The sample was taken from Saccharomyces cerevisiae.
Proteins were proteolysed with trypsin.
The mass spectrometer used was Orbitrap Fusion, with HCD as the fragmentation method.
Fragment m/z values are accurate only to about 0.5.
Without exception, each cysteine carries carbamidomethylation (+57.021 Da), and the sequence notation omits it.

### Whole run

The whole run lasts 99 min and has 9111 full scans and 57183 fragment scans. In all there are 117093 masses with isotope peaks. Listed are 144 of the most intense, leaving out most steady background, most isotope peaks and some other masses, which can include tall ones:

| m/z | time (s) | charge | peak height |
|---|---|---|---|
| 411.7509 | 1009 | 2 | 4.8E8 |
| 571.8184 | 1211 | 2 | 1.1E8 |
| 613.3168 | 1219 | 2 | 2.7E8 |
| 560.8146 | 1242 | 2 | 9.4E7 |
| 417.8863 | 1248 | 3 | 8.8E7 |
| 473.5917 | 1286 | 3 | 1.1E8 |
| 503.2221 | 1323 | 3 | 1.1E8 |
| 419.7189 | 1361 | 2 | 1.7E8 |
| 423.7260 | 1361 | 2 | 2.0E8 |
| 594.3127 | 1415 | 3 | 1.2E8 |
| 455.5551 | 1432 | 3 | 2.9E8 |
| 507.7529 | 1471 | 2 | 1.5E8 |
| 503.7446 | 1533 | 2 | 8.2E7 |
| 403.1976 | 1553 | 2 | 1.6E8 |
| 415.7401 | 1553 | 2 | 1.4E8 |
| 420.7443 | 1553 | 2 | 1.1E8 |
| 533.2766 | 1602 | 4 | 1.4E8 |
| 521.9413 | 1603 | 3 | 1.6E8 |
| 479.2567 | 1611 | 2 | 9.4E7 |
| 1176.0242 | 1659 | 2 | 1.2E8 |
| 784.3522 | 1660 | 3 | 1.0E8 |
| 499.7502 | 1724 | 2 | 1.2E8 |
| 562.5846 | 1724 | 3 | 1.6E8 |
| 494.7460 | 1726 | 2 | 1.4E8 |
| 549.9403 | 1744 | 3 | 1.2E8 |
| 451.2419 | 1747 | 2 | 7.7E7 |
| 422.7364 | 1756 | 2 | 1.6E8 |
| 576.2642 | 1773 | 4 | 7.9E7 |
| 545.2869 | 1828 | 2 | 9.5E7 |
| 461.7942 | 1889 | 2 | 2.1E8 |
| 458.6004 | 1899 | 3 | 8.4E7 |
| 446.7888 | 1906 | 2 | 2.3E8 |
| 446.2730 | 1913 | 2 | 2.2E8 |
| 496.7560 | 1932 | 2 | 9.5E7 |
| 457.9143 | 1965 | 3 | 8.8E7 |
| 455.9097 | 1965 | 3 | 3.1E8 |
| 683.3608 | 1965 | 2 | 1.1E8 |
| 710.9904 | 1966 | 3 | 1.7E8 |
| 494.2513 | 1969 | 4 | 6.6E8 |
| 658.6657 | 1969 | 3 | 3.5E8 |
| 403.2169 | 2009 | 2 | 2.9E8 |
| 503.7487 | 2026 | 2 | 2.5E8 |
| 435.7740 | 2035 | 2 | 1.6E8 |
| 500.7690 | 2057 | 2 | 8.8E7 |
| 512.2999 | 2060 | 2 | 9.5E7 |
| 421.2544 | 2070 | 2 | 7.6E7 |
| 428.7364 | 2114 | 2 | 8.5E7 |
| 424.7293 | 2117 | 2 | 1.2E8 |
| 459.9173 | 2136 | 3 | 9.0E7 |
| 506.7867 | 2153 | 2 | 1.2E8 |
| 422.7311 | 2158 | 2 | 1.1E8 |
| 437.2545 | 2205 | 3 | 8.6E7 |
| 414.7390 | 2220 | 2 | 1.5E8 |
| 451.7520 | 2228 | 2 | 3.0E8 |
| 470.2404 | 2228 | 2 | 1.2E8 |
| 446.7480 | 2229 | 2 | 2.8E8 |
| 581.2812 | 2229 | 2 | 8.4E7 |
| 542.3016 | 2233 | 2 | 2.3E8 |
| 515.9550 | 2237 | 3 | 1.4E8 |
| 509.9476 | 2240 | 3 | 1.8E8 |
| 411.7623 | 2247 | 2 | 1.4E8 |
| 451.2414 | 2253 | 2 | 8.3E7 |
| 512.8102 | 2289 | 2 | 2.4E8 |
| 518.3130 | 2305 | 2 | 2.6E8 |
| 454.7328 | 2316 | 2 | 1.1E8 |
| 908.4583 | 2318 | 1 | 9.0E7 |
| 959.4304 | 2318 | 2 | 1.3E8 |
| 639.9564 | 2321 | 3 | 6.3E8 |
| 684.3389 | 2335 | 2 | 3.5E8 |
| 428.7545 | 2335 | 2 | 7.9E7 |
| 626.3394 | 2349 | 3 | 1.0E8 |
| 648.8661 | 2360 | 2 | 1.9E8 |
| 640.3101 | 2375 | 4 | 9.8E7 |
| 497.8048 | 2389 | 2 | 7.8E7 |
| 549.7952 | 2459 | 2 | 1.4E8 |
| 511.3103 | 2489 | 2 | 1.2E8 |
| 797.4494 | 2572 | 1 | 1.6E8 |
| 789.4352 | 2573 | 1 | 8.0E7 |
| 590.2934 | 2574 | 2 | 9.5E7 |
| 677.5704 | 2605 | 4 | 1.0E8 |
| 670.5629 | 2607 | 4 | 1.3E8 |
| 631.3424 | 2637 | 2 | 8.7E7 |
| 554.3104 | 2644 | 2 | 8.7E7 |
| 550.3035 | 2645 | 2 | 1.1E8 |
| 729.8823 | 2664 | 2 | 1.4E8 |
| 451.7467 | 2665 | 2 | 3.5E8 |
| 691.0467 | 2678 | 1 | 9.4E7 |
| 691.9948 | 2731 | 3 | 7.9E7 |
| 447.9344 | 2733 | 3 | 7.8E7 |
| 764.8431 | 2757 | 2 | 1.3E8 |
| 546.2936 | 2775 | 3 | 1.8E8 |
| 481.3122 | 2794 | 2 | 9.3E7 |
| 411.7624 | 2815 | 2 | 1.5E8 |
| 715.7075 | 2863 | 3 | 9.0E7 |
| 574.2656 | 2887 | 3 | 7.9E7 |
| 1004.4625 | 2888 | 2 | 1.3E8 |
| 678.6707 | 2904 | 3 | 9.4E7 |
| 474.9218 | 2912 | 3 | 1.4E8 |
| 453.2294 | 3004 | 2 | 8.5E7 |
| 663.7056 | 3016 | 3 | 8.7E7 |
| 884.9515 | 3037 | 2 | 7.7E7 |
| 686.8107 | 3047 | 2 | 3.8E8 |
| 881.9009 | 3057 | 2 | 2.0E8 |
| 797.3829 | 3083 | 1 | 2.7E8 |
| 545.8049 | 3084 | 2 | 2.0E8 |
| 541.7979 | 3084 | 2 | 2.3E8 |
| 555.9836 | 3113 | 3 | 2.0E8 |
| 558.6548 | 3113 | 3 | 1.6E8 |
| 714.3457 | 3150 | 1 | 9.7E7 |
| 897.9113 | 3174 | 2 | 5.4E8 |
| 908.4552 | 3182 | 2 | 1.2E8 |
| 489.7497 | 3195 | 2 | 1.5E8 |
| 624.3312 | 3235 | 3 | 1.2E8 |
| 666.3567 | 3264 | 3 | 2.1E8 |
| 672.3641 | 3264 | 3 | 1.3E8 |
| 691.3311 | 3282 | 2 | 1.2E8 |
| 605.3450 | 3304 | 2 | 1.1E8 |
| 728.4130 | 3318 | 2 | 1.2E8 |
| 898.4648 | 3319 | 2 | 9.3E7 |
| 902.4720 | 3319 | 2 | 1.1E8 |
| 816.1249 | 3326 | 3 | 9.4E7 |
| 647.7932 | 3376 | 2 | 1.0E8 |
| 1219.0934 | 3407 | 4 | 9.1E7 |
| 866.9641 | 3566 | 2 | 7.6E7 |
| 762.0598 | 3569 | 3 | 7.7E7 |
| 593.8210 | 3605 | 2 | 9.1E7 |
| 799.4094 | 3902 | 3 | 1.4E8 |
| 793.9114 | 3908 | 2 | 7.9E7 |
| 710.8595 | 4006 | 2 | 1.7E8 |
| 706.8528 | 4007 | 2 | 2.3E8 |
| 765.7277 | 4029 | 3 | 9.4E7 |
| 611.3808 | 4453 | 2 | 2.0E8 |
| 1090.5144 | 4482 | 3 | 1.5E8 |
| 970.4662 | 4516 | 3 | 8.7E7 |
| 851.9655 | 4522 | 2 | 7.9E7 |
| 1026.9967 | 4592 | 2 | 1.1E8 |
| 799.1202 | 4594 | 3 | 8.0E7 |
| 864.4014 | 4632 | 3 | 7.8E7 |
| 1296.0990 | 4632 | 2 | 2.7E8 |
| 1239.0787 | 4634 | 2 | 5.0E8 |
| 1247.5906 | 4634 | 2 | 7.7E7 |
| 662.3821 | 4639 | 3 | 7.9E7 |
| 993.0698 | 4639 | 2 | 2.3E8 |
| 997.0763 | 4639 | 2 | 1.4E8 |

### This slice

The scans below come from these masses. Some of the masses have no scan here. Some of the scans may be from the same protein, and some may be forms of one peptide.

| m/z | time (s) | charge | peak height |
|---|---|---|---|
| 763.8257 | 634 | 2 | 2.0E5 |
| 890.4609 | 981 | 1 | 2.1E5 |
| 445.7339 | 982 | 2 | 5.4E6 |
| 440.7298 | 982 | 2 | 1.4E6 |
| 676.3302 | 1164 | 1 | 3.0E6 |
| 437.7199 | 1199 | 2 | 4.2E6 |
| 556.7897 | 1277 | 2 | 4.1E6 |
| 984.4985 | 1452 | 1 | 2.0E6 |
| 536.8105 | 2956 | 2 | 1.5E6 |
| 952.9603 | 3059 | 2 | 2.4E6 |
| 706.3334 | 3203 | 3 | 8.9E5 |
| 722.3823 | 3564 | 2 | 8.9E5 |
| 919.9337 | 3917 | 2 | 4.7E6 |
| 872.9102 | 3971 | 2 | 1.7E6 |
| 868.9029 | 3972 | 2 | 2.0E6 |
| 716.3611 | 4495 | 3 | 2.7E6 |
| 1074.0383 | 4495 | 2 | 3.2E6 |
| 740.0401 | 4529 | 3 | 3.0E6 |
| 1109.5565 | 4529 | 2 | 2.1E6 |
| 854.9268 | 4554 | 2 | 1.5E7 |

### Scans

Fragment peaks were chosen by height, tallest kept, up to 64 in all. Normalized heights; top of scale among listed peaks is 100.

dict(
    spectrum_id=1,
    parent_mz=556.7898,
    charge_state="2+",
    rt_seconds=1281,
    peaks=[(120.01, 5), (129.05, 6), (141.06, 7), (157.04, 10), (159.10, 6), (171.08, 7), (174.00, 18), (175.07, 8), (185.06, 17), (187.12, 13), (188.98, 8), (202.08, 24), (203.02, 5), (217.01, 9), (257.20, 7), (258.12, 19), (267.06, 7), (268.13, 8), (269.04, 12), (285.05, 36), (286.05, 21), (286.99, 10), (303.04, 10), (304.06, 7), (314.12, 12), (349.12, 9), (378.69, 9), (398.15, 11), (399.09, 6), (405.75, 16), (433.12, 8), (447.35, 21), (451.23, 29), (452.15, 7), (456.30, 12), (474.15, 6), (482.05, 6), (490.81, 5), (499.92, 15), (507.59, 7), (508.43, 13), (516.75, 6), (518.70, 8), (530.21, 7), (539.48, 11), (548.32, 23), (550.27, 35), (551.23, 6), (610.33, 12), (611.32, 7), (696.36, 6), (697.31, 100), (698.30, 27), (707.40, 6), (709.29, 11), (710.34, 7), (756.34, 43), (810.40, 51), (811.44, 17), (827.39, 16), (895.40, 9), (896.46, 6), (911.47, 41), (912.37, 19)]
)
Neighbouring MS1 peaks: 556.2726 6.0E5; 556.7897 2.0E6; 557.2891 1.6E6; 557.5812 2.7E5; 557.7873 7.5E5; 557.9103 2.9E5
Potential peptides:
* NSTIFVHER(+10) - confident
Source protein: Asparagine synthetase [glutamine-hydrolyzing] 2 (ASN2, P49090) (or a close relative)
Assignments:
m/z 314.12: y2 +ER(+10)
m/z 451.23: y3 +H
m/z 550.27: y4 +V
m/z 697.31: y5 +F
m/z 349.12: y5(2+)
m/z 810.40: y6 +I
m/z 405.75: y6(2+)
m/z 911.47: y7 +T
m/z 499.92: y8(2+) +S
m/z 202.08: b2 +NS
m/z 303.04: b3 +T
m/z 285.05: b3-H2O
m/z 398.15: b4-H2O
m/z 174.00: a2
m/z 185.06: y1 or b2-NH3
m/z 120.01: imm(F)
m/z 452.15: y3 M+1
m/z 551.23: y4 M+1
m/z 698.30: y5 M+1
m/z 811.44: y6 M+1
m/z 912.37: y7 M+1

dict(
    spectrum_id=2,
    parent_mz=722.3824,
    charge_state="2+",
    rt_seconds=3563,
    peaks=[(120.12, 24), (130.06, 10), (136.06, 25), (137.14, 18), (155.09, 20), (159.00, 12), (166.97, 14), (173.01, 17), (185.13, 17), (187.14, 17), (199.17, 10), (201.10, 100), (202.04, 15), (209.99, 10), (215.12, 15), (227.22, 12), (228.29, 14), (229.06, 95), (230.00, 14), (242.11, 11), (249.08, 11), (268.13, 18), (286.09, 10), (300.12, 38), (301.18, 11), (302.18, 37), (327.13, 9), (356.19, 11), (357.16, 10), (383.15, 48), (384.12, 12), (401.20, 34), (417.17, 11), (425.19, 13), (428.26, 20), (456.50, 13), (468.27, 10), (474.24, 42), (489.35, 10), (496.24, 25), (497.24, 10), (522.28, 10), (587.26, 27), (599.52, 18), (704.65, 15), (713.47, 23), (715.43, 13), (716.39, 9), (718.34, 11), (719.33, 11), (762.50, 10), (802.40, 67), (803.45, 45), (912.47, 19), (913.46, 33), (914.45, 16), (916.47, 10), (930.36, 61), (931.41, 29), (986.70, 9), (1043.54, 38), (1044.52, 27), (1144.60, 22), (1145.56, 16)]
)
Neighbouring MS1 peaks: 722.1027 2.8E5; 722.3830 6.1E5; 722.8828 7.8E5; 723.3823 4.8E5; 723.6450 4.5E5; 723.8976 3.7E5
Potential peptides:
* DLATLQSQIGDFK(+8) - confident
Source protein: N-terminal acetyltransferase A complex subunit NAT1 (NAT1, P12945)
Assignments:
m/z 155.09: y1 +K(+8)
m/z 302.18: y2 +F
m/z 417.17: y3 +D
m/z 474.24: y4 +G
m/z 587.26: y5 +I
m/z 715.43: y6 +Q
m/z 802.40: y7 +S
m/z 930.36: y8 +Q
m/z 1043.54: y9 +L
m/z 522.28: y9(2+)
m/z 1144.60: y10 +T
m/z 229.06: b2 +DL
m/z 300.12: b3 +A
m/z 401.20: b4 +T
m/z 912.47: y8-H2O
m/z 913.46: y8-NH3
m/z 383.15: b4-H2O
m/z 496.24: b5-H2O
m/z 201.10: a2
m/z 713.47: precursor-H2O(2+)
m/z 120.12: imm(F)
m/z 384.12: b4-H2O M+1
m/z 497.24: b5-H2O M+1
m/z 803.45: y7 M+1
m/z 914.45: y8-NH3 M+1
m/z 931.41: y8 M+1
m/z 1044.52: y9 M+1
m/z 1145.56: y10 M+1

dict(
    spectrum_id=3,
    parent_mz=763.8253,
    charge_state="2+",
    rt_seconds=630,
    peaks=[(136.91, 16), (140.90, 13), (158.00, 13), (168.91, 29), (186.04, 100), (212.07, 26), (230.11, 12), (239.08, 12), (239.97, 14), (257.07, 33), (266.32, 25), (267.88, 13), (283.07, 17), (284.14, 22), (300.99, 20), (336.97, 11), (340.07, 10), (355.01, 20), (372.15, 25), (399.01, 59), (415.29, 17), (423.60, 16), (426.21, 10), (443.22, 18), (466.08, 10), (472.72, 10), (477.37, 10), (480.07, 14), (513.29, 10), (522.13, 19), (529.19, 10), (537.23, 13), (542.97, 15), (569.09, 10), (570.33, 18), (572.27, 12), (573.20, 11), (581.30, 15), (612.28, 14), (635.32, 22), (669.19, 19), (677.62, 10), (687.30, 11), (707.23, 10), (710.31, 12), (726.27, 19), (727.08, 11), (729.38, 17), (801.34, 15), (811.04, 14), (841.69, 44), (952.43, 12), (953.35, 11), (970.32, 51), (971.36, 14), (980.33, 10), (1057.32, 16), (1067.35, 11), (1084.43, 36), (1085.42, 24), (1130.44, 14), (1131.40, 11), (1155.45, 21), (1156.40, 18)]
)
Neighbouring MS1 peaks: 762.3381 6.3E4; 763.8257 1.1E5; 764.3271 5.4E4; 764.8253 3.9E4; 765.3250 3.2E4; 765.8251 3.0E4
Potential peptides:
* ANADANEDNNVDEK(+8) - confident
Source protein: Asparagine synthetase [glutamine-hydrolyzing] 2 (ASN2, P49090)
Assignments:
m/z 284.14: y2 +EK(+8)
m/z 399.01: y3 +D
m/z 612.28: y5 +NV
m/z 726.27: y6 +N
m/z 970.32: y8 +ED
m/z 1084.43: y9 +N
m/z 1155.45: y10 +A
m/z 186.04: b2 +AN
m/z 257.07: b3 +A
m/z 372.15: b4 +D
m/z 443.22: b5 +A
m/z 801.34: b8 +NED
m/z 1067.35: y9-NH3
m/z 239.08: b3-H2O
m/z 239.97: b3-NH3
m/z 355.01: b4-NH3
m/z 426.21: b5-NH3
m/z 669.19: b7-NH3
m/z 158.00: a2
m/z 529.19: a6
m/z 727.08: y6 M+1
m/z 971.36: y8 M+1
m/z 1085.42: y9 M+1
m/z 1156.40: y10 M+1

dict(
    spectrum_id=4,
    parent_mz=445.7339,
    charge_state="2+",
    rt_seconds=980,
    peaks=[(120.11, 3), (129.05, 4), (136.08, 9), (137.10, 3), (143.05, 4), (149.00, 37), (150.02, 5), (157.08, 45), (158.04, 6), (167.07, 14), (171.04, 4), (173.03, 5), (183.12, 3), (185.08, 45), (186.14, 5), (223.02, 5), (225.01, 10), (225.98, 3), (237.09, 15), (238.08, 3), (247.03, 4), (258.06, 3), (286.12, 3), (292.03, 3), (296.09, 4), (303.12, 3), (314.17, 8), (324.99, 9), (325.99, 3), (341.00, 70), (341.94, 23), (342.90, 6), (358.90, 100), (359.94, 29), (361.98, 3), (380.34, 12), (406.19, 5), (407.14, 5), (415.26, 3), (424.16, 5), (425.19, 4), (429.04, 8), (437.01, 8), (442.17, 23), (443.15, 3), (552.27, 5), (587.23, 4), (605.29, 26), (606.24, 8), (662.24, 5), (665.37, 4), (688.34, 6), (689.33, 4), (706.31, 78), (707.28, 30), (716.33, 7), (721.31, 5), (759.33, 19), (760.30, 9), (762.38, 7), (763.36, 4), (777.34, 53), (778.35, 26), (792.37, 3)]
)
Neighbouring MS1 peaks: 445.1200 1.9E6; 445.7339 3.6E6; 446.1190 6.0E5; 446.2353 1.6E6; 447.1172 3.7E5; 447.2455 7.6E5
Potential peptides:
* IATYQER(+10) - confident
Source protein: Glyceraldehyde-3-phosphate dehydrogenase 3 (TDH3, P00359) (or a close relative)
Assignments:
m/z 314.17: y2 +ER(+10)
m/z 442.17: y3 +Q
m/z 605.29: y4 +Y
m/z 303.12: y4(2+)
m/z 706.31: y5 +T
m/z 777.34: y6 +A
m/z 286.12: b3 +IAT
m/z 296.09: y2-H2O
m/z 424.16: y3-H2O
m/z 587.23: y4-H2O
m/z 759.33: y6-H2O
m/z 380.34: y6-H2O(2+)
m/z 157.08: a2
m/z 258.06: a3
m/z 167.07: b2-H2O or y1-H2O
m/z 185.08: y1 or b2
m/z 136.08: imm(Y)
m/z 443.15: y3 M+1
m/z 606.24: y4 M+1
m/z 707.28: y5 M+1
m/z 778.35: y6 M+1

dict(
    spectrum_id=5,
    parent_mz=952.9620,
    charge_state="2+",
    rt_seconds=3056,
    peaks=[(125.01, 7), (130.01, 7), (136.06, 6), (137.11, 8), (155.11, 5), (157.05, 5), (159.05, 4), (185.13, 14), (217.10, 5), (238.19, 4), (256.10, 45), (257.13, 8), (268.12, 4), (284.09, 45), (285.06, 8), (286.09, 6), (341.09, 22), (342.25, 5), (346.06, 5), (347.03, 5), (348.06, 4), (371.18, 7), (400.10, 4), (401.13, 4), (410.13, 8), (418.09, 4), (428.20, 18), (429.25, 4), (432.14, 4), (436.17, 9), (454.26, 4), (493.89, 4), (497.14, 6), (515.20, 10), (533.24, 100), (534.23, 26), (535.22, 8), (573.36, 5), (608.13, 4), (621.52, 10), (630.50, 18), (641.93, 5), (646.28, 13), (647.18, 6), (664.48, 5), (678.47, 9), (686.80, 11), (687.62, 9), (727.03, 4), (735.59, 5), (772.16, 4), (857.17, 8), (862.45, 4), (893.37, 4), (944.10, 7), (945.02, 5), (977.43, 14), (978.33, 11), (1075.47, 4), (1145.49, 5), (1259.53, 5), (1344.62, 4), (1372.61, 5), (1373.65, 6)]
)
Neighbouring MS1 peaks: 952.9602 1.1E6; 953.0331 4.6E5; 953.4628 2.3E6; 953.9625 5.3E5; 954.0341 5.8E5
Potential peptides:
* IATYQERDPANLPWGSS - confident
Source protein: Glyceraldehyde-3-phosphate dehydrogenase 3 (TDH3, P00359)
Assignments:
m/z 436.17: y4
m/z 533.24: y5 +P
m/z 646.28: y6 +L
m/z 185.13: b2 +IA
m/z 862.45: b7
m/z 977.43: b8 +D
m/z 1145.49: b10 +PA
m/z 1259.53: b11 +N
m/z 630.50: b11(2+)
m/z 1372.61: b12 +L
m/z 686.80: b12(2+)
m/z 857.17: b15(2+) +PWG
m/z 418.09: y4-H2O
m/z 515.20: y5-H2O
m/z 268.12: b3-H2O
m/z 621.52: b11-H2O(2+)
m/z 157.05: a2
m/z 944.10: precursor-H2O(2+)
m/z 136.06: imm(Y)
m/z 159.05: imm(W)
m/z 534.23: y5 M+1
m/z 647.18: y6 M+1
m/z 978.33: b8 M+1
m/z 1373.65: b12 M+1

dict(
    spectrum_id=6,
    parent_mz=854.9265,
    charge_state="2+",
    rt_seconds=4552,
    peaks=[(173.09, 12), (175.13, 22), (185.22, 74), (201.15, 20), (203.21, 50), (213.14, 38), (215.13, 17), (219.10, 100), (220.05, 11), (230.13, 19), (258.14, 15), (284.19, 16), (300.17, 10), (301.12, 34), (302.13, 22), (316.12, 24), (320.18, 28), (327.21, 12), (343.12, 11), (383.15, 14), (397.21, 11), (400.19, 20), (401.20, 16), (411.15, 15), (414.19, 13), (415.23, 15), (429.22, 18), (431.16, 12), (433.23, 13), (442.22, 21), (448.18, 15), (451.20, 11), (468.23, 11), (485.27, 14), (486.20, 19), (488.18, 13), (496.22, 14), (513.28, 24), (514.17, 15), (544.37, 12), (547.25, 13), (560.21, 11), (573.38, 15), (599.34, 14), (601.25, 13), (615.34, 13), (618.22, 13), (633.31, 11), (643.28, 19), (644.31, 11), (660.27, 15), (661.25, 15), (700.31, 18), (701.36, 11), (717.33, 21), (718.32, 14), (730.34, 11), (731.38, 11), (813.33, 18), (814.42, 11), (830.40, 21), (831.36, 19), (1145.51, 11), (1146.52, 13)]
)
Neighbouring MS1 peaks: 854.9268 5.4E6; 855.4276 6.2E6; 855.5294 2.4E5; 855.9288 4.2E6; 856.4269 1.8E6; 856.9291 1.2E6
Potential peptides:
* VINDAFGIEEGLMTTV - confident
Source protein: Glyceraldehyde-3-phosphate dehydrogenase 3 (TDH3, P00359) (or a close relative)
Assignments:
m/z 219.10: y2 +TV
m/z 320.18: y3 +T
m/z 451.20: y4 +M
m/z 213.14: b2 +VI
m/z 327.21: b3 +N
m/z 442.22: b4 +D
m/z 513.28: b5 +A
m/z 660.27: b6 +F
m/z 717.33: b7 +G
m/z 830.40: b8 +I
m/z 1145.51: b11 +EEG
m/z 201.15: y2-H2O
m/z 433.23: y4-H2O
m/z 496.22: b5-NH3
m/z 643.28: b6-NH3
m/z 700.31: b7-NH3
m/z 185.22: a2
m/z 414.19: a4
m/z 485.27: a5
m/z 644.31: b6-NH3 M+1

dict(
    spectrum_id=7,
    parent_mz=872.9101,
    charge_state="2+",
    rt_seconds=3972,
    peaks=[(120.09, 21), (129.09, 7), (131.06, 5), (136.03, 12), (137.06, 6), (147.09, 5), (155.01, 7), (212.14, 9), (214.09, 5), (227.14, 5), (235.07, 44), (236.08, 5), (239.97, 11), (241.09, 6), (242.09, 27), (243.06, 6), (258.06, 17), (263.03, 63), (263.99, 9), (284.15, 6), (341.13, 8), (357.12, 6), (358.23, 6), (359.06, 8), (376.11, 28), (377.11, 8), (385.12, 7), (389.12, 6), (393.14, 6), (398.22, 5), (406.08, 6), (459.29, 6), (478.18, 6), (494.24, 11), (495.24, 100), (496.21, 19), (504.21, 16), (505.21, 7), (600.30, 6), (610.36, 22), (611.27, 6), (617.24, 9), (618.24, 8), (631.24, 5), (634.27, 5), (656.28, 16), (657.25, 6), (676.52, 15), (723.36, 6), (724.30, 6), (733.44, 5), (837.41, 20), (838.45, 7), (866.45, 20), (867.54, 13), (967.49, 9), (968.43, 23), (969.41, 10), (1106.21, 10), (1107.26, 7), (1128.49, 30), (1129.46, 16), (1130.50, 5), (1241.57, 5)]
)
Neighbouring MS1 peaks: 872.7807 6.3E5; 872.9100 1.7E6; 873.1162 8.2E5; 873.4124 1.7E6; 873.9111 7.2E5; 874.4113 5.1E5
Potential peptides:
* DFLQLCMNIDPNEK(+8) - confident
Source protein: Asparagine synthetase [glutamine-hydrolyzing] 2 (ASN2, P49090)
Assignments:
m/z 155.01: y1 +K(+8)
m/z 284.15: y2 +E
m/z 398.22: y3 +N
m/z 495.24: y4 +P
m/z 610.36: y5 +D
m/z 723.36: y6 +I
m/z 837.41: y7 +N
m/z 968.43: y8 +M
m/z 1128.49: y9 +C
m/z 1241.57: y10 +L
m/z 263.03: b2 +DF
m/z 376.11: b3 +L
m/z 504.21: b4 +Q
m/z 617.24: b5 +L
m/z 478.18: y4-NH3
m/z 676.52: y11-H2O(2+)
m/z 600.30: b5-NH3
m/z 235.07: a2
m/z 120.09: imm(F)
m/z 377.11: b3 M+1
m/z 496.21: y4 M+1
m/z 505.21: b4 M+1
m/z 611.27: y5 M+1
m/z 838.45: y7 M+1
m/z 969.41: y8 M+1
m/z 1129.46: y9 M+1

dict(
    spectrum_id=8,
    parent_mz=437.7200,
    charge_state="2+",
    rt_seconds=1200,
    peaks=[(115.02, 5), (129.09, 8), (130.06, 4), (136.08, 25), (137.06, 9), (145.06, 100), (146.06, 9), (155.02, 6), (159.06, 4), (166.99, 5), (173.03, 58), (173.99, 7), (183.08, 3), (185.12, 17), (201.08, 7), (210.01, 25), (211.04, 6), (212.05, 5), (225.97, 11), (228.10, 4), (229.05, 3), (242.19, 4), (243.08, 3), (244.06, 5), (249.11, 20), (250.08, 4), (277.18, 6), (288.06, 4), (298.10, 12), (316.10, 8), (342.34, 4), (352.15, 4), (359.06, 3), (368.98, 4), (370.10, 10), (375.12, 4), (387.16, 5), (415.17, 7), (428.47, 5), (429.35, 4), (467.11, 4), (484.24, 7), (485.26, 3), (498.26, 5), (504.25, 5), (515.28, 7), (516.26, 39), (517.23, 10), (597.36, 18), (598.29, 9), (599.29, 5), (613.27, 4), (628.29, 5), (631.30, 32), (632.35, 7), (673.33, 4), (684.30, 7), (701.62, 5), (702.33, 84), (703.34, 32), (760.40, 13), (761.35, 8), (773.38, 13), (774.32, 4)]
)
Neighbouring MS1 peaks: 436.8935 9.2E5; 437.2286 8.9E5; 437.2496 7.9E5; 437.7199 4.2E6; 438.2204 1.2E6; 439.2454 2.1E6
Potential peptides:
* TAADTVMR(+10) - confident
Source protein: Asparagine synthetase [glutamine-hydrolyzing] 2 (ASN2, P49090)
Assignments:
m/z 185.12: y1 +R(+10)
m/z 316.10: y2 +M
m/z 415.17: y3 +V
m/z 516.26: y4 +T
m/z 631.30: y5 +D
m/z 702.33: y6 +A
m/z 773.38: y7 +A
m/z 173.03: b2 +TA
m/z 244.06: b3 +A
m/z 359.06: b4 +D
m/z 298.10: y2-H2O
m/z 498.26: y4-H2O
m/z 613.27: y5-H2O
m/z 684.30: y6-H2O
m/z 155.02: b2-H2O
m/z 225.97: b3-H2O
m/z 145.06: a2
m/z 517.23: y4 M+1
m/z 632.35: y5 M+1
m/z 703.34: y6 M+1
m/z 774.32: y7 M+1

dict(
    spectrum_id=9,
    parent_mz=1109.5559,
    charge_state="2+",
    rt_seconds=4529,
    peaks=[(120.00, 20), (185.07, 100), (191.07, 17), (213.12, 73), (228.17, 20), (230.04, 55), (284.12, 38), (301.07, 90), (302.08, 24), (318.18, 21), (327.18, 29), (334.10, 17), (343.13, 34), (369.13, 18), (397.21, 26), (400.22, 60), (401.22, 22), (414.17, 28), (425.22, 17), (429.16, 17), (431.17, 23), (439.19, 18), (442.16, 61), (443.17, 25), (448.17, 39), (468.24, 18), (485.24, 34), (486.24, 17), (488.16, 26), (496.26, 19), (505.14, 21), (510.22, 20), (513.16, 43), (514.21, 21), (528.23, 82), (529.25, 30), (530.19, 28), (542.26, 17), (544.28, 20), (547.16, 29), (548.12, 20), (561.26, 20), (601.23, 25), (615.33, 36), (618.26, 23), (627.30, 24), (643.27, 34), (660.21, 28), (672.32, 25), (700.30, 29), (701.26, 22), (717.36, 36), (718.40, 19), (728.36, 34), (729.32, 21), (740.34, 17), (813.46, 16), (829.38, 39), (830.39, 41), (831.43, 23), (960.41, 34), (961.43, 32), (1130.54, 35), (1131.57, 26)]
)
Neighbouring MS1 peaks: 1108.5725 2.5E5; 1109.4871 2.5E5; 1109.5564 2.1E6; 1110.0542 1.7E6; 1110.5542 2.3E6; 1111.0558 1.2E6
Against scan 6, the neutral mass is about 509.26 Da heavier. Shared peaks include scan 6's b2, b3, b4, b5, b6, b7 and b8. Shifted by that mass: that scan's y2 to 728.36 (y7 here), y3 to 829.38 (y8 here), y4 to 960.41 (y9 here).
Potential peptides:
* VINDAFGIEEGLMTTVHSLTA - confident
Source protein: Glyceraldehyde-3-phosphate dehydrogenase 3 (TDH3, P00359)
Assignments:
m/z 191.07: y2 +TA
m/z 528.23: y5 +HSL
m/z 627.30: y6 +V
m/z 728.36: y7 +T
m/z 829.38: y8 +T
m/z 960.41: y9 +M
m/z 1130.54: y11 +GL
m/z 213.12: b2 +VI
m/z 327.18: b3 +N
m/z 442.16: b4 +D
m/z 513.16: b5 +A
m/z 660.21: b6 +F
m/z 717.36: b7 +G
m/z 830.39: b8 +I
m/z 510.22: y5-H2O
m/z 425.22: b4-NH3
m/z 496.26: b5-NH3
m/z 643.27: b6-NH3
m/z 700.30: b7-NH3
m/z 813.46: b8-NH3
m/z 185.07: a2
m/z 414.17: a4
m/z 485.24: a5
m/z 120.00: imm(F)
m/z 443.17: b4 M+1
m/z 529.25: y5 M+1
m/z 718.40: b7 M+1
m/z 831.43: b8 M+1
m/z 1131.57: y11 M+1

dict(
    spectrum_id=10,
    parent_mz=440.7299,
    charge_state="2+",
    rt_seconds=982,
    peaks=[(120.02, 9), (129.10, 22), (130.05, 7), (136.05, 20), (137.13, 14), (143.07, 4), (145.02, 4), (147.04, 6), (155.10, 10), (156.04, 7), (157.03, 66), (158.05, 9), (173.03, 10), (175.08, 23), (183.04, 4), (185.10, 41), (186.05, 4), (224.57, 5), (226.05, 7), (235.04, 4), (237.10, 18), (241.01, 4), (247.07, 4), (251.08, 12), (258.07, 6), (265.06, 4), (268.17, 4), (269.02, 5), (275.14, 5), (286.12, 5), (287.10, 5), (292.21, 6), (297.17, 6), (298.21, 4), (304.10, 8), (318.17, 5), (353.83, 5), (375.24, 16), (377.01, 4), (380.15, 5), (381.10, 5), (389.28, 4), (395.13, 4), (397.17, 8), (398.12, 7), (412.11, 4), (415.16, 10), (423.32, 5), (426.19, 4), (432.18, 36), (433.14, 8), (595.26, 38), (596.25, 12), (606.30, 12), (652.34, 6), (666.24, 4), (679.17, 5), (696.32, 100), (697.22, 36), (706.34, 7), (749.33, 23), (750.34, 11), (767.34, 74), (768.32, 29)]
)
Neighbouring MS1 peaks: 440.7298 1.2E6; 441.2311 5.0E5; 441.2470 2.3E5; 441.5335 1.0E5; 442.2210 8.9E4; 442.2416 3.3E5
Against scan 4, the neutral mass is about 10.01 Da lighter. Shifted by that mass: scan 4's y2 to 304.10, y4 to 595.26, y5 to 696.32, y6 to 767.34.
Potential peptides:
* IATYQER - confident
Source protein: Glyceraldehyde-3-phosphate dehydrogenase 3 (TDH3, P00359) (or a close relative)
Assignments:
m/z 175.08: y1 +R
m/z 304.10: y2 +E
m/z 595.26: y4 +YQ
m/z 696.32: y5 +T
m/z 767.34: y6 +A
m/z 185.10: b2 +IA
m/z 706.34: b6
m/z 287.10: y2-NH3
m/z 415.16: y3-NH3
m/z 749.33: y6-H2O
m/z 375.24: y6-H2O(2+)
m/z 268.17: b3-H2O
m/z 157.03: a2
m/z 258.07: a3
m/z 136.05: imm(Y)
m/z 596.25: y4 M+1
m/z 697.22: y5 M+1
m/z 768.32: y6 M+1

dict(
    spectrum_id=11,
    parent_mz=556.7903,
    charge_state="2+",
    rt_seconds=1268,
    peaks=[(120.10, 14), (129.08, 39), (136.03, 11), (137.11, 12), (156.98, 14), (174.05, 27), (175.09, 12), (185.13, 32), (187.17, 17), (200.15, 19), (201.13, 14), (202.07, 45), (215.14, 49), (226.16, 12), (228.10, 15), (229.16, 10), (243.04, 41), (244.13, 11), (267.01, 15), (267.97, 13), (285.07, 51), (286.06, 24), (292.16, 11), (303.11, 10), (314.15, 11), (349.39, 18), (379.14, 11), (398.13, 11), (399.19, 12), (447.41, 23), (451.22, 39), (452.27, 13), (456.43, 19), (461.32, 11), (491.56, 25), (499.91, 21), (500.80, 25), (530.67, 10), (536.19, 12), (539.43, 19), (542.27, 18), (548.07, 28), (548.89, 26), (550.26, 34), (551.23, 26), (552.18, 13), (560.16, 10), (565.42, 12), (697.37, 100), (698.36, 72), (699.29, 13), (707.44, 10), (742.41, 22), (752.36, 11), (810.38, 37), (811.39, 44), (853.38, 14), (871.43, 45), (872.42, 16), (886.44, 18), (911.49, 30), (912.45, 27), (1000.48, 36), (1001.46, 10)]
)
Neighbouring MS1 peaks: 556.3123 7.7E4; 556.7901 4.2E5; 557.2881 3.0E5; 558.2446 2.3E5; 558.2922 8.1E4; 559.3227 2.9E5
The same precursor as scan 1 and at about the same time. Recurring here: scan 1's y2, y3, y4, y5, y5(2+), y6, y7 and y8(2+).
Potential peptides:
* NSTIFVHER(+10) - confident
Source protein: Asparagine synthetase [glutamine-hydrolyzing] 2 (ASN2, P49090) (or a close relative)
Assignments:
m/z 185.13: y1 +R(+10)
m/z 314.15: y2 +E
m/z 451.22: y3 +H
m/z 550.26: y4 +V
m/z 697.37: y5 +F
m/z 349.39: y5(2+)
m/z 810.38: y6 +I
m/z 911.49: y7 +T
m/z 456.43: y7(2+)
m/z 499.91: y8(2+) +S
m/z 202.07: b2 +NS
m/z 303.11: b3 +T
m/z 285.07: b3-H2O
m/z 398.13: b4-H2O
m/z 399.19: b4-NH3
m/z 174.05: a2
m/z 548.07: precursor-H2O(2+)
m/z 120.10: imm(F)
m/z 452.27: y3 M+1

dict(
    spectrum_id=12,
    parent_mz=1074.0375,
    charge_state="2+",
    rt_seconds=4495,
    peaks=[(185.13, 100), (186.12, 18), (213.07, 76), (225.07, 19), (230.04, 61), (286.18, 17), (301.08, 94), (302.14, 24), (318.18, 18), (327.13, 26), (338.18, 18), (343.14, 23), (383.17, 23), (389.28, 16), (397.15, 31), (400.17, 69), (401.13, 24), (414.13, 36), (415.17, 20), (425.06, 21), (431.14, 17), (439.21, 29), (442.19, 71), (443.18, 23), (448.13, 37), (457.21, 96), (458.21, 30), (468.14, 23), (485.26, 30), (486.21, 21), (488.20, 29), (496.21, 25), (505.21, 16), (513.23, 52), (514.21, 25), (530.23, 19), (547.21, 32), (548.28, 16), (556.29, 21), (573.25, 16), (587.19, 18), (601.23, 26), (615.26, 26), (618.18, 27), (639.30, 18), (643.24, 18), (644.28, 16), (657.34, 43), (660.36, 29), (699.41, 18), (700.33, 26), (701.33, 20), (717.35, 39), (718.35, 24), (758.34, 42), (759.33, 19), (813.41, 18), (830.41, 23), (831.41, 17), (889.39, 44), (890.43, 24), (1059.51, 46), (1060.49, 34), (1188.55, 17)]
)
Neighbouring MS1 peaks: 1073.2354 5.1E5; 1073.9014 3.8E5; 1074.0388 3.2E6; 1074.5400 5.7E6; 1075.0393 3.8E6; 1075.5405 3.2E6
Against scan 9, this peptide measures about 71.04 Da lighter. Shared peaks include that scan's b2, b3, b4, b5, b6, b7 and b8. Shifted by that mass: that scan's y5 to 457.21 (y4 here), y6 to 556.29 (y5 here), y7 to 657.34 (y6 here), y8 to 758.34 (y7 here), y9 to 889.39 (y8 here).
Potential peptides:
* VINDAFGIEEGLMTTVHSLT - confident
Source protein: Glyceraldehyde-3-phosphate dehydrogenase 3 (TDH3, P00359)
Assignments:
m/z 457.21: y4
m/z 556.29: y5 +V
m/z 657.34: y6 +T
m/z 758.34: y7 +T
m/z 889.39: y8 +M
m/z 1059.51: y10 +GL
m/z 530.23: y10(2+)
m/z 1188.55: y11 +E
m/z 213.07: b2 +VI
m/z 327.13: b3 +N
m/z 442.19: b4 +D
m/z 513.23: b5 +A
m/z 660.36: b6 +F
m/z 717.35: b7 +G
m/z 830.41: b8 +I
m/z 439.21: y4-H2O
m/z 639.30: y6-H2O
m/z 496.21: b5-NH3
m/z 643.24: b6-NH3
m/z 699.41: b7-H2O
m/z 700.33: b7-NH3
m/z 813.41: b8-NH3
m/z 185.13: a2
m/z 485.26: a5
m/z 443.18: b4 M+1
m/z 458.21: y4 M+1
m/z 718.35: b7 M+1
m/z 759.33: y7 M+1
m/z 890.43: y8 M+1
m/z 1060.49: y10 M+1

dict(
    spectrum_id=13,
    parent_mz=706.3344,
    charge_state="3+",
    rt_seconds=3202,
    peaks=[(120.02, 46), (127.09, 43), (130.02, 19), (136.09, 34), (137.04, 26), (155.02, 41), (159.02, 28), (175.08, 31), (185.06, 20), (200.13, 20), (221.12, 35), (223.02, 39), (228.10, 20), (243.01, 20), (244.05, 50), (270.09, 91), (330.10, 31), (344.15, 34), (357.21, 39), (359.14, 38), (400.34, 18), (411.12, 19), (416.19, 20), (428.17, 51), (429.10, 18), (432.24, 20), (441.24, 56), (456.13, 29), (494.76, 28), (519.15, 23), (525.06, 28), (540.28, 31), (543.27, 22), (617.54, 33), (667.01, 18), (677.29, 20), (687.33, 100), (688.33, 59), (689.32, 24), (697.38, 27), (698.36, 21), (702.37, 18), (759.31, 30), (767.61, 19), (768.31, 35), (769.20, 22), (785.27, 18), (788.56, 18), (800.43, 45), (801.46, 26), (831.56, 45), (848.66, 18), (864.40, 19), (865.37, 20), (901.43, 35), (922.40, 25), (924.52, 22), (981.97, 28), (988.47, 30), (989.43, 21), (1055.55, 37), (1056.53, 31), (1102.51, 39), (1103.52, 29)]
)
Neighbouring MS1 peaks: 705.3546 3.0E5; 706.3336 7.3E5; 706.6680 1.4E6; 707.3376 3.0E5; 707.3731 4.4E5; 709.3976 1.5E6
Potential peptides:
* GPDWSGNAVMNSTIFVHER - confident
Source protein: Asparagine synthetase [glutamine-hydrolyzing] 2 (ASN2, P49090)
Assignments:
m/z 175.08: y1 +R
m/z 441.24: y3 +HE
m/z 221.12: y3(2+)
m/z 540.28: y4 +V
m/z 687.33: y5 +F
m/z 344.15: y5(2+)
m/z 800.43: y6 +I
m/z 901.43: y7 +T
m/z 988.47: y8 +S
m/z 494.76: y8(2+)
m/z 1102.51: y9 +N
m/z 617.54: y10(2+) +M
m/z 667.01: y11(2+) +V
m/z 702.37: y12(2+) +A
m/z 759.31: y13(2+) +N
m/z 831.56: y15(2+) +SG
m/z 924.52: y16(2+) +W
m/z 981.97: y17(2+) +D
m/z 155.02: b2 +GP
m/z 270.09: b3 +D
m/z 456.13: b4 +W
m/z 785.27: b8
m/z 768.31: b8-NH3
m/z 127.09: a2
m/z 120.02: imm(F)
m/z 159.02: imm(W)
m/z 688.33: y5 M+1
m/z 769.20: b8-NH3 M+1
m/z 801.46: y6 M+1
m/z 989.43: y8 M+1
m/z 1103.52: y9 M+1

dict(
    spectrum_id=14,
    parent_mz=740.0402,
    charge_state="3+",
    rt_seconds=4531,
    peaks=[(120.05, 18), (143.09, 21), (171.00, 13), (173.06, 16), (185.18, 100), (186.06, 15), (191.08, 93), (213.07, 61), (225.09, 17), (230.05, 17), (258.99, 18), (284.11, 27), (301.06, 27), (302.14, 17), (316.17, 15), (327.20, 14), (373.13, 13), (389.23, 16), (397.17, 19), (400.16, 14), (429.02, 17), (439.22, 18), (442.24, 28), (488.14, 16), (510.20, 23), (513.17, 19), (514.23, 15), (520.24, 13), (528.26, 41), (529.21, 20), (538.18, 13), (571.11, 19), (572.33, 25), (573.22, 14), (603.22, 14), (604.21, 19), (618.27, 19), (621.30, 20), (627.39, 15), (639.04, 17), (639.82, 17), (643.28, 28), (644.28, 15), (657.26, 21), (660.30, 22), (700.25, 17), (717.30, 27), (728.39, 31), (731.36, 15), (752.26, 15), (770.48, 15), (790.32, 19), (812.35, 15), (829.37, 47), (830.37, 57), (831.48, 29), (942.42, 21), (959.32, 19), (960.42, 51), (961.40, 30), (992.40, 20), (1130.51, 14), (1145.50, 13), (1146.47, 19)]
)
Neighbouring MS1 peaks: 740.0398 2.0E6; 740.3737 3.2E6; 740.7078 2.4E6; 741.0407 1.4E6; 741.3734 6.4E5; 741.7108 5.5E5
Same neutral mass as scan 9, in a different charge state and at about the same time. Recurring here: that scan's b8, y2, y5, y6, y7, y8, y9 and y11.
Potential peptides:
* VINDAFGIEEGLMTTVHSLTA - confident
Source protein: Glyceraldehyde-3-phosphate dehydrogenase 3 (TDH3, P00359)
Assignments:
m/z 191.08: y2 +TA
m/z 528.26: y5 +HSL
m/z 627.39: y6 +V
m/z 728.39: y7 +T
m/z 829.37: y8 +T
m/z 960.42: y9 +M
m/z 1130.51: y11 +GL
m/z 213.07: b2 +VI
m/z 327.20: b3 +N
m/z 442.24: b4 +D
m/z 513.17: b5 +A
m/z 660.30: b6 +F
m/z 717.30: b7 +G
m/z 830.37: b8 +I
m/z 1145.50: b11 +EEG
m/z 173.06: y2-H2O
m/z 373.13: y4-H2O
m/z 510.20: y5-H2O
m/z 643.28: b6-NH3
m/z 700.25: b7-NH3
m/z 812.35: b8-H2O
m/z 185.18: a2
m/z 942.42: b9-NH3 or y9-H2O
m/z 120.05: imm(F)
m/z 644.28: b6-NH3 M+1
m/z 831.48: b8 M+1
m/z 961.40: y9 M+1

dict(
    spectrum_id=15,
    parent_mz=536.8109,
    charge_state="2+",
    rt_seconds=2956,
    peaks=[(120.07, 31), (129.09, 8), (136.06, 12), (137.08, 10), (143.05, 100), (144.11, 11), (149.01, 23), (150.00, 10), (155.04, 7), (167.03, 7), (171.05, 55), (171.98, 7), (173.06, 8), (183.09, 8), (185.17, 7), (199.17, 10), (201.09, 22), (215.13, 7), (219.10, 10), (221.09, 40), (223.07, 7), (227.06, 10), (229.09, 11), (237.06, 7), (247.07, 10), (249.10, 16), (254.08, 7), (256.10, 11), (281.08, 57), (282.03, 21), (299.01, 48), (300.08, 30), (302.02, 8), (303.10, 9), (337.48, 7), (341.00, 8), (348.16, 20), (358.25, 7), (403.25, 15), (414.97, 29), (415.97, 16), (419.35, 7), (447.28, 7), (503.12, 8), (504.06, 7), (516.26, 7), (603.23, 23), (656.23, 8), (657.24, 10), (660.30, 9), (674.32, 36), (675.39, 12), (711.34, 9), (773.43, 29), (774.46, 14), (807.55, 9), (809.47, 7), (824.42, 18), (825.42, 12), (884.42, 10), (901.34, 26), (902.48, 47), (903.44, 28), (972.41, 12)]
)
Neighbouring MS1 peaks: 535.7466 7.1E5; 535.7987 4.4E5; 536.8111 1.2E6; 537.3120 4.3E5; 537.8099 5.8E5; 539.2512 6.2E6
Potential peptides:
* AVEVASLFTK(+8) - confident
Source protein: N-terminal acetyltransferase A complex subunit NAT1 (NAT1, P12945)
Assignments:
m/z 155.04: y1 +K(+8)
m/z 256.10: y2 +T
m/z 403.25: y3 +F
m/z 516.26: y4 +L
m/z 603.23: y5 +S
m/z 674.32: y6 +A
m/z 773.43: y7 +V
m/z 902.48: y8 +E
m/z 171.05: b2 +AV
m/z 656.23: y6-H2O
m/z 884.42: y8-H2O
m/z 143.05: a2
m/z 120.07: imm(F)
m/z 675.39: y6 M+1
m/z 774.46: y7 M+1
m/z 903.44: y8 M+1

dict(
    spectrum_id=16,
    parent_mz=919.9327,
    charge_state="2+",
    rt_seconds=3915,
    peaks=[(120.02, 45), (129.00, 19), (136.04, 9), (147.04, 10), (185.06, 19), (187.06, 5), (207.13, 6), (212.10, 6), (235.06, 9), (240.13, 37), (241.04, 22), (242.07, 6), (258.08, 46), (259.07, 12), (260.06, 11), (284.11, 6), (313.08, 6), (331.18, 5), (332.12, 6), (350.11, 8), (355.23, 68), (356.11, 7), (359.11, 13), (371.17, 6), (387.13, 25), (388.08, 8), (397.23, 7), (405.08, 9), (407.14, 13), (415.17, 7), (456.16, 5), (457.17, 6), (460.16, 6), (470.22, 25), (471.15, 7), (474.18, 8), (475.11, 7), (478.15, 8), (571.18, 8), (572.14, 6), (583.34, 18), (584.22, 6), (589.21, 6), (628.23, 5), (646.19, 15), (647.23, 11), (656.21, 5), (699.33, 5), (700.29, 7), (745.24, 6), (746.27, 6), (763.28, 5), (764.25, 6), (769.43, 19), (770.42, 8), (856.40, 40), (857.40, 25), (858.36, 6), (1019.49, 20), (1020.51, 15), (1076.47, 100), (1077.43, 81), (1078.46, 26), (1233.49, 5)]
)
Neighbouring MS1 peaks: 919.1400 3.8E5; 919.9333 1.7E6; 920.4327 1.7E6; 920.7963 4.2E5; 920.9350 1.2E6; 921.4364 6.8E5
Potential peptides:
* EQFSDGVGYSWIDGLR(+10) - confident
Source protein: Asparagine synthetase [glutamine-hydrolyzing] 2 (ASN2, P49090)
Assignments:
m/z 185.06: y1 +R(+10)
m/z 355.23: y3 +GL
m/z 470.22: y4 +D
m/z 583.34: y5 +I
m/z 769.43: y6 +W
m/z 856.40: y7 +S
m/z 1019.49: y8 +Y
m/z 1076.47: y9 +G
m/z 258.08: b2 +EQ
m/z 405.08: b3 +F
m/z 763.28: b7
m/z 240.13: b2-H2O
m/z 387.13: b3-H2O
m/z 474.18: b4-H2O
m/z 589.21: b5-H2O
m/z 646.19: b6-H2O
m/z 745.24: b7-H2O
m/z 120.02: imm(F)
m/z 136.04: imm(Y)
m/z 356.11: y3 M+1
m/z 471.15: y4 M+1
m/z 584.22: y5 M+1
m/z 770.42: y6 M+1
m/z 857.40: y7 M+1
m/z 1020.51: y8 M+1
m/z 1077.43: y9 M+1

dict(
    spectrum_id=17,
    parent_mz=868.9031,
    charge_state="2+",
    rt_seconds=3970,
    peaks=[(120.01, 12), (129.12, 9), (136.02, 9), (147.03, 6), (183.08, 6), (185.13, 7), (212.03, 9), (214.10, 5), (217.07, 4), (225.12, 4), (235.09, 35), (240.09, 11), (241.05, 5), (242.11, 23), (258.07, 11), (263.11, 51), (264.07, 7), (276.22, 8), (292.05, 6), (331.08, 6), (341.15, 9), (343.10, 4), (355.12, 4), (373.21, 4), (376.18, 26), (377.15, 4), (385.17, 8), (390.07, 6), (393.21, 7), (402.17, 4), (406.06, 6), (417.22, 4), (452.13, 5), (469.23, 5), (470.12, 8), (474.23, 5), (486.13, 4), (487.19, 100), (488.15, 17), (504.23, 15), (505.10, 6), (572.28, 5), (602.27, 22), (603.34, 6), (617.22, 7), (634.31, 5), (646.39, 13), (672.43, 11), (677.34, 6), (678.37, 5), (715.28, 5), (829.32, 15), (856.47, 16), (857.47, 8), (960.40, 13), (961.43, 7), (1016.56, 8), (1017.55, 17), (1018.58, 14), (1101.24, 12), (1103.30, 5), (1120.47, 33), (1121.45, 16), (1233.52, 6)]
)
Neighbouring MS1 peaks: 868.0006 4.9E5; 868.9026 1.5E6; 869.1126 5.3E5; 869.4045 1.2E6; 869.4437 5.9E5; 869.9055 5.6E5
Compared with scan 7, this peptide measures about 8.01 Da lighter. Recurring here: that scan's b2, b3 and b4. Shifted by that mass: scan 7's y1 to 147.03, y2 to 276.22, y3 to 390.07, y5 to 602.27, y6 to 715.28.
Potential peptides:
* DFLQLCMNIDPNEK - confident
Source protein: Asparagine synthetase [glutamine-hydrolyzing] 2 (ASN2, P49090)
Assignments:
m/z 147.03: y1 +K
m/z 276.22: y2 +E
m/z 390.07: y3 +N
m/z 602.27: y5 +DP
m/z 715.28: y6 +I
m/z 829.32: y7 +N
m/z 960.40: y8 +M
m/z 1120.47: y9 +C
m/z 263.11: b2 +DF
m/z 376.18: b3 +L
m/z 504.23: b4 +Q
m/z 129.12: y1-H2O
m/z 258.07: y2-H2O
m/z 373.21: y3-NH3
m/z 469.23: y4-H2O
m/z 470.12: y4-NH3
m/z 672.43: y11-H2O(2+)
m/z 486.13: b4-H2O
m/z 235.09: a2
m/z 487.19: y4 or b4-NH3
m/z 120.01: imm(F)
m/z 377.15: b3 M+1
m/z 505.10: b4 M+1
m/z 603.34: y5 M+1
m/z 961.43: y8 M+1
m/z 1121.45: y9 M+1

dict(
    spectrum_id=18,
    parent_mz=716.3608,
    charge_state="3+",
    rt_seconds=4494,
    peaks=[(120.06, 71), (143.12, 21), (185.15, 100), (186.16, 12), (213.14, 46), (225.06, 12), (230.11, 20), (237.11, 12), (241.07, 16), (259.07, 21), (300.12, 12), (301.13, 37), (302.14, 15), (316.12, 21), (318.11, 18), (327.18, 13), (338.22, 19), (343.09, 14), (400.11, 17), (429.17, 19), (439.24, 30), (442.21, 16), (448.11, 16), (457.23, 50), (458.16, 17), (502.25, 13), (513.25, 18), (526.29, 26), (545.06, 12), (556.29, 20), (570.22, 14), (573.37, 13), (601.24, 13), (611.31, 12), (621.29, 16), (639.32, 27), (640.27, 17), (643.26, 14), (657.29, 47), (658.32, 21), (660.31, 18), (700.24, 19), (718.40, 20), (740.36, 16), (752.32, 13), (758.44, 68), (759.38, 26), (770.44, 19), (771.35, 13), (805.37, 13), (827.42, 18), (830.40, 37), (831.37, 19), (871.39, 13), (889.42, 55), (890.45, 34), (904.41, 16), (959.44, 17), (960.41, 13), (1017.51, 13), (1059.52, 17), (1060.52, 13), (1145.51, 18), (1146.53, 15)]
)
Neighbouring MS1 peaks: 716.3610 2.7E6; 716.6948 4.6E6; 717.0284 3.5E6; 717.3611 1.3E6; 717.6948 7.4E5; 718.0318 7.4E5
The same neutral mass as scan 12, in a different charge state and at about the same time. Shared peaks include that scan's b6, b8, y4, y5, y6, y7, y8 and y10.
Potential peptides:
* VINDAFGIEEGLMTTVHSLT - confident
Source protein: Glyceraldehyde-3-phosphate dehydrogenase 3 (TDH3, P00359)
Assignments:
m/z 457.23: y4
m/z 556.29: y5 +V
m/z 657.29: y6 +T
m/z 758.44: y7 +T
m/z 889.42: y8 +M
m/z 1059.52: y10 +GL
m/z 213.14: b2 +VI
m/z 327.18: b3 +N
m/z 442.21: b4 +D
m/z 513.25: b5 +A
m/z 660.31: b6 +F
m/z 830.40: b8 +GI
m/z 959.44: b9 +E
m/z 545.06: b10(2+) +E
m/z 1145.51: b11 +G
m/z 573.37: b11(2+)
m/z 439.24: y4-H2O
m/z 639.32: y6-H2O
m/z 740.36: y7-H2O
m/z 871.39: y8-H2O
m/z 643.26: b6-NH3
m/z 185.15: a2
m/z 458.16: y4 M+1
m/z 658.32: y6 M+1
m/z 759.38: y7 M+1
m/z 831.37: b8 M+1
m/z 890.45: y8 M+1
m/z 960.41: b9 M+1
m/z 1060.52: y10 M+1
m/z 1146.53: b11 M+1

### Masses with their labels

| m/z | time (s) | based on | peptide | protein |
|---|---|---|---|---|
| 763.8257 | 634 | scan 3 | ANADANEDNNVDEK(+8) | ASN2 |
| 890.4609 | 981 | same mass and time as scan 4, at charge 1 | IATYQER(+10) | TDH3 (or a close relative) |
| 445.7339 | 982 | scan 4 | IATYQER(+10) | TDH3 (or a close relative) |
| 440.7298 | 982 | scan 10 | IATYQER | TDH3 (or a close relative) |
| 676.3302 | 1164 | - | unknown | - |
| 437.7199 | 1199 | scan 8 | TAADTVMR(+10) | ASN2 |
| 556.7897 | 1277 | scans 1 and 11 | NSTIFVHER(+10) | ASN2 (or a close relative) |
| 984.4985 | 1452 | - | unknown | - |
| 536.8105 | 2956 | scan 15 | AVEVASLFTK(+8) | NAT1 |
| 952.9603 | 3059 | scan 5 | IATYQERDPANLPWGSS | TDH3 |
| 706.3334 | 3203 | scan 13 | GPDWSGNAVMNSTIFVHER | ASN2 |
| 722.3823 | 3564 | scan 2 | DLATLQSQIGDFK(+8) | NAT1 |
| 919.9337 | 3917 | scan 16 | EQFSDGVGYSWIDGLR(+10) | ASN2 |
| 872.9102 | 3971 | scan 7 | DFLQLCMNIDPNEK(+8) | ASN2 |
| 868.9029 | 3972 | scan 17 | DFLQLCMNIDPNEK | ASN2 |
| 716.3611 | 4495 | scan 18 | VINDAFGIEEGLMTTVHSLT | TDH3 |
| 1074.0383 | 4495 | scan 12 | VINDAFGIEEGLMTTVHSLT | TDH3 |
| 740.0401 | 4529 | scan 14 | VINDAFGIEEGLMTTVHSLTA | TDH3 |
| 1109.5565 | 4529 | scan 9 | VINDAFGIEEGLMTTVHSLTA | TDH3 |
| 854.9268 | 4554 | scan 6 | VINDAFGIEEGLMTTV | TDH3 (or a close relative) |

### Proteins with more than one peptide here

- Scans 1, 3, 7, 8, 11, 13, 16 and 17: 6 peptides of Asparagine synthetase [glutamine-hydrolyzing] 2 (ASN2, P49090). These scans cover residues 31-49, 254-267, 426-439, 479-494 and 538-545 of its 572 residues. 1 of the peptides could also come from a close relative.
- Scans 2 and 15: 2 peptides of N-terminal acetyltransferase A complex subunit NAT1 (NAT1, P12945). These scans cover residues 130-142 and 471-480 of its 854 residues.
- Scans 4, 5, 6, 9, 10, 12, 14 and 18: 5 peptides of Glyceraldehyde-3-phosphate dehydrogenase 3 (TDH3, P00359). These scans cover residues 72-88 and 161-181 of its 332 residues. 2 of the peptides could also come from a close relative.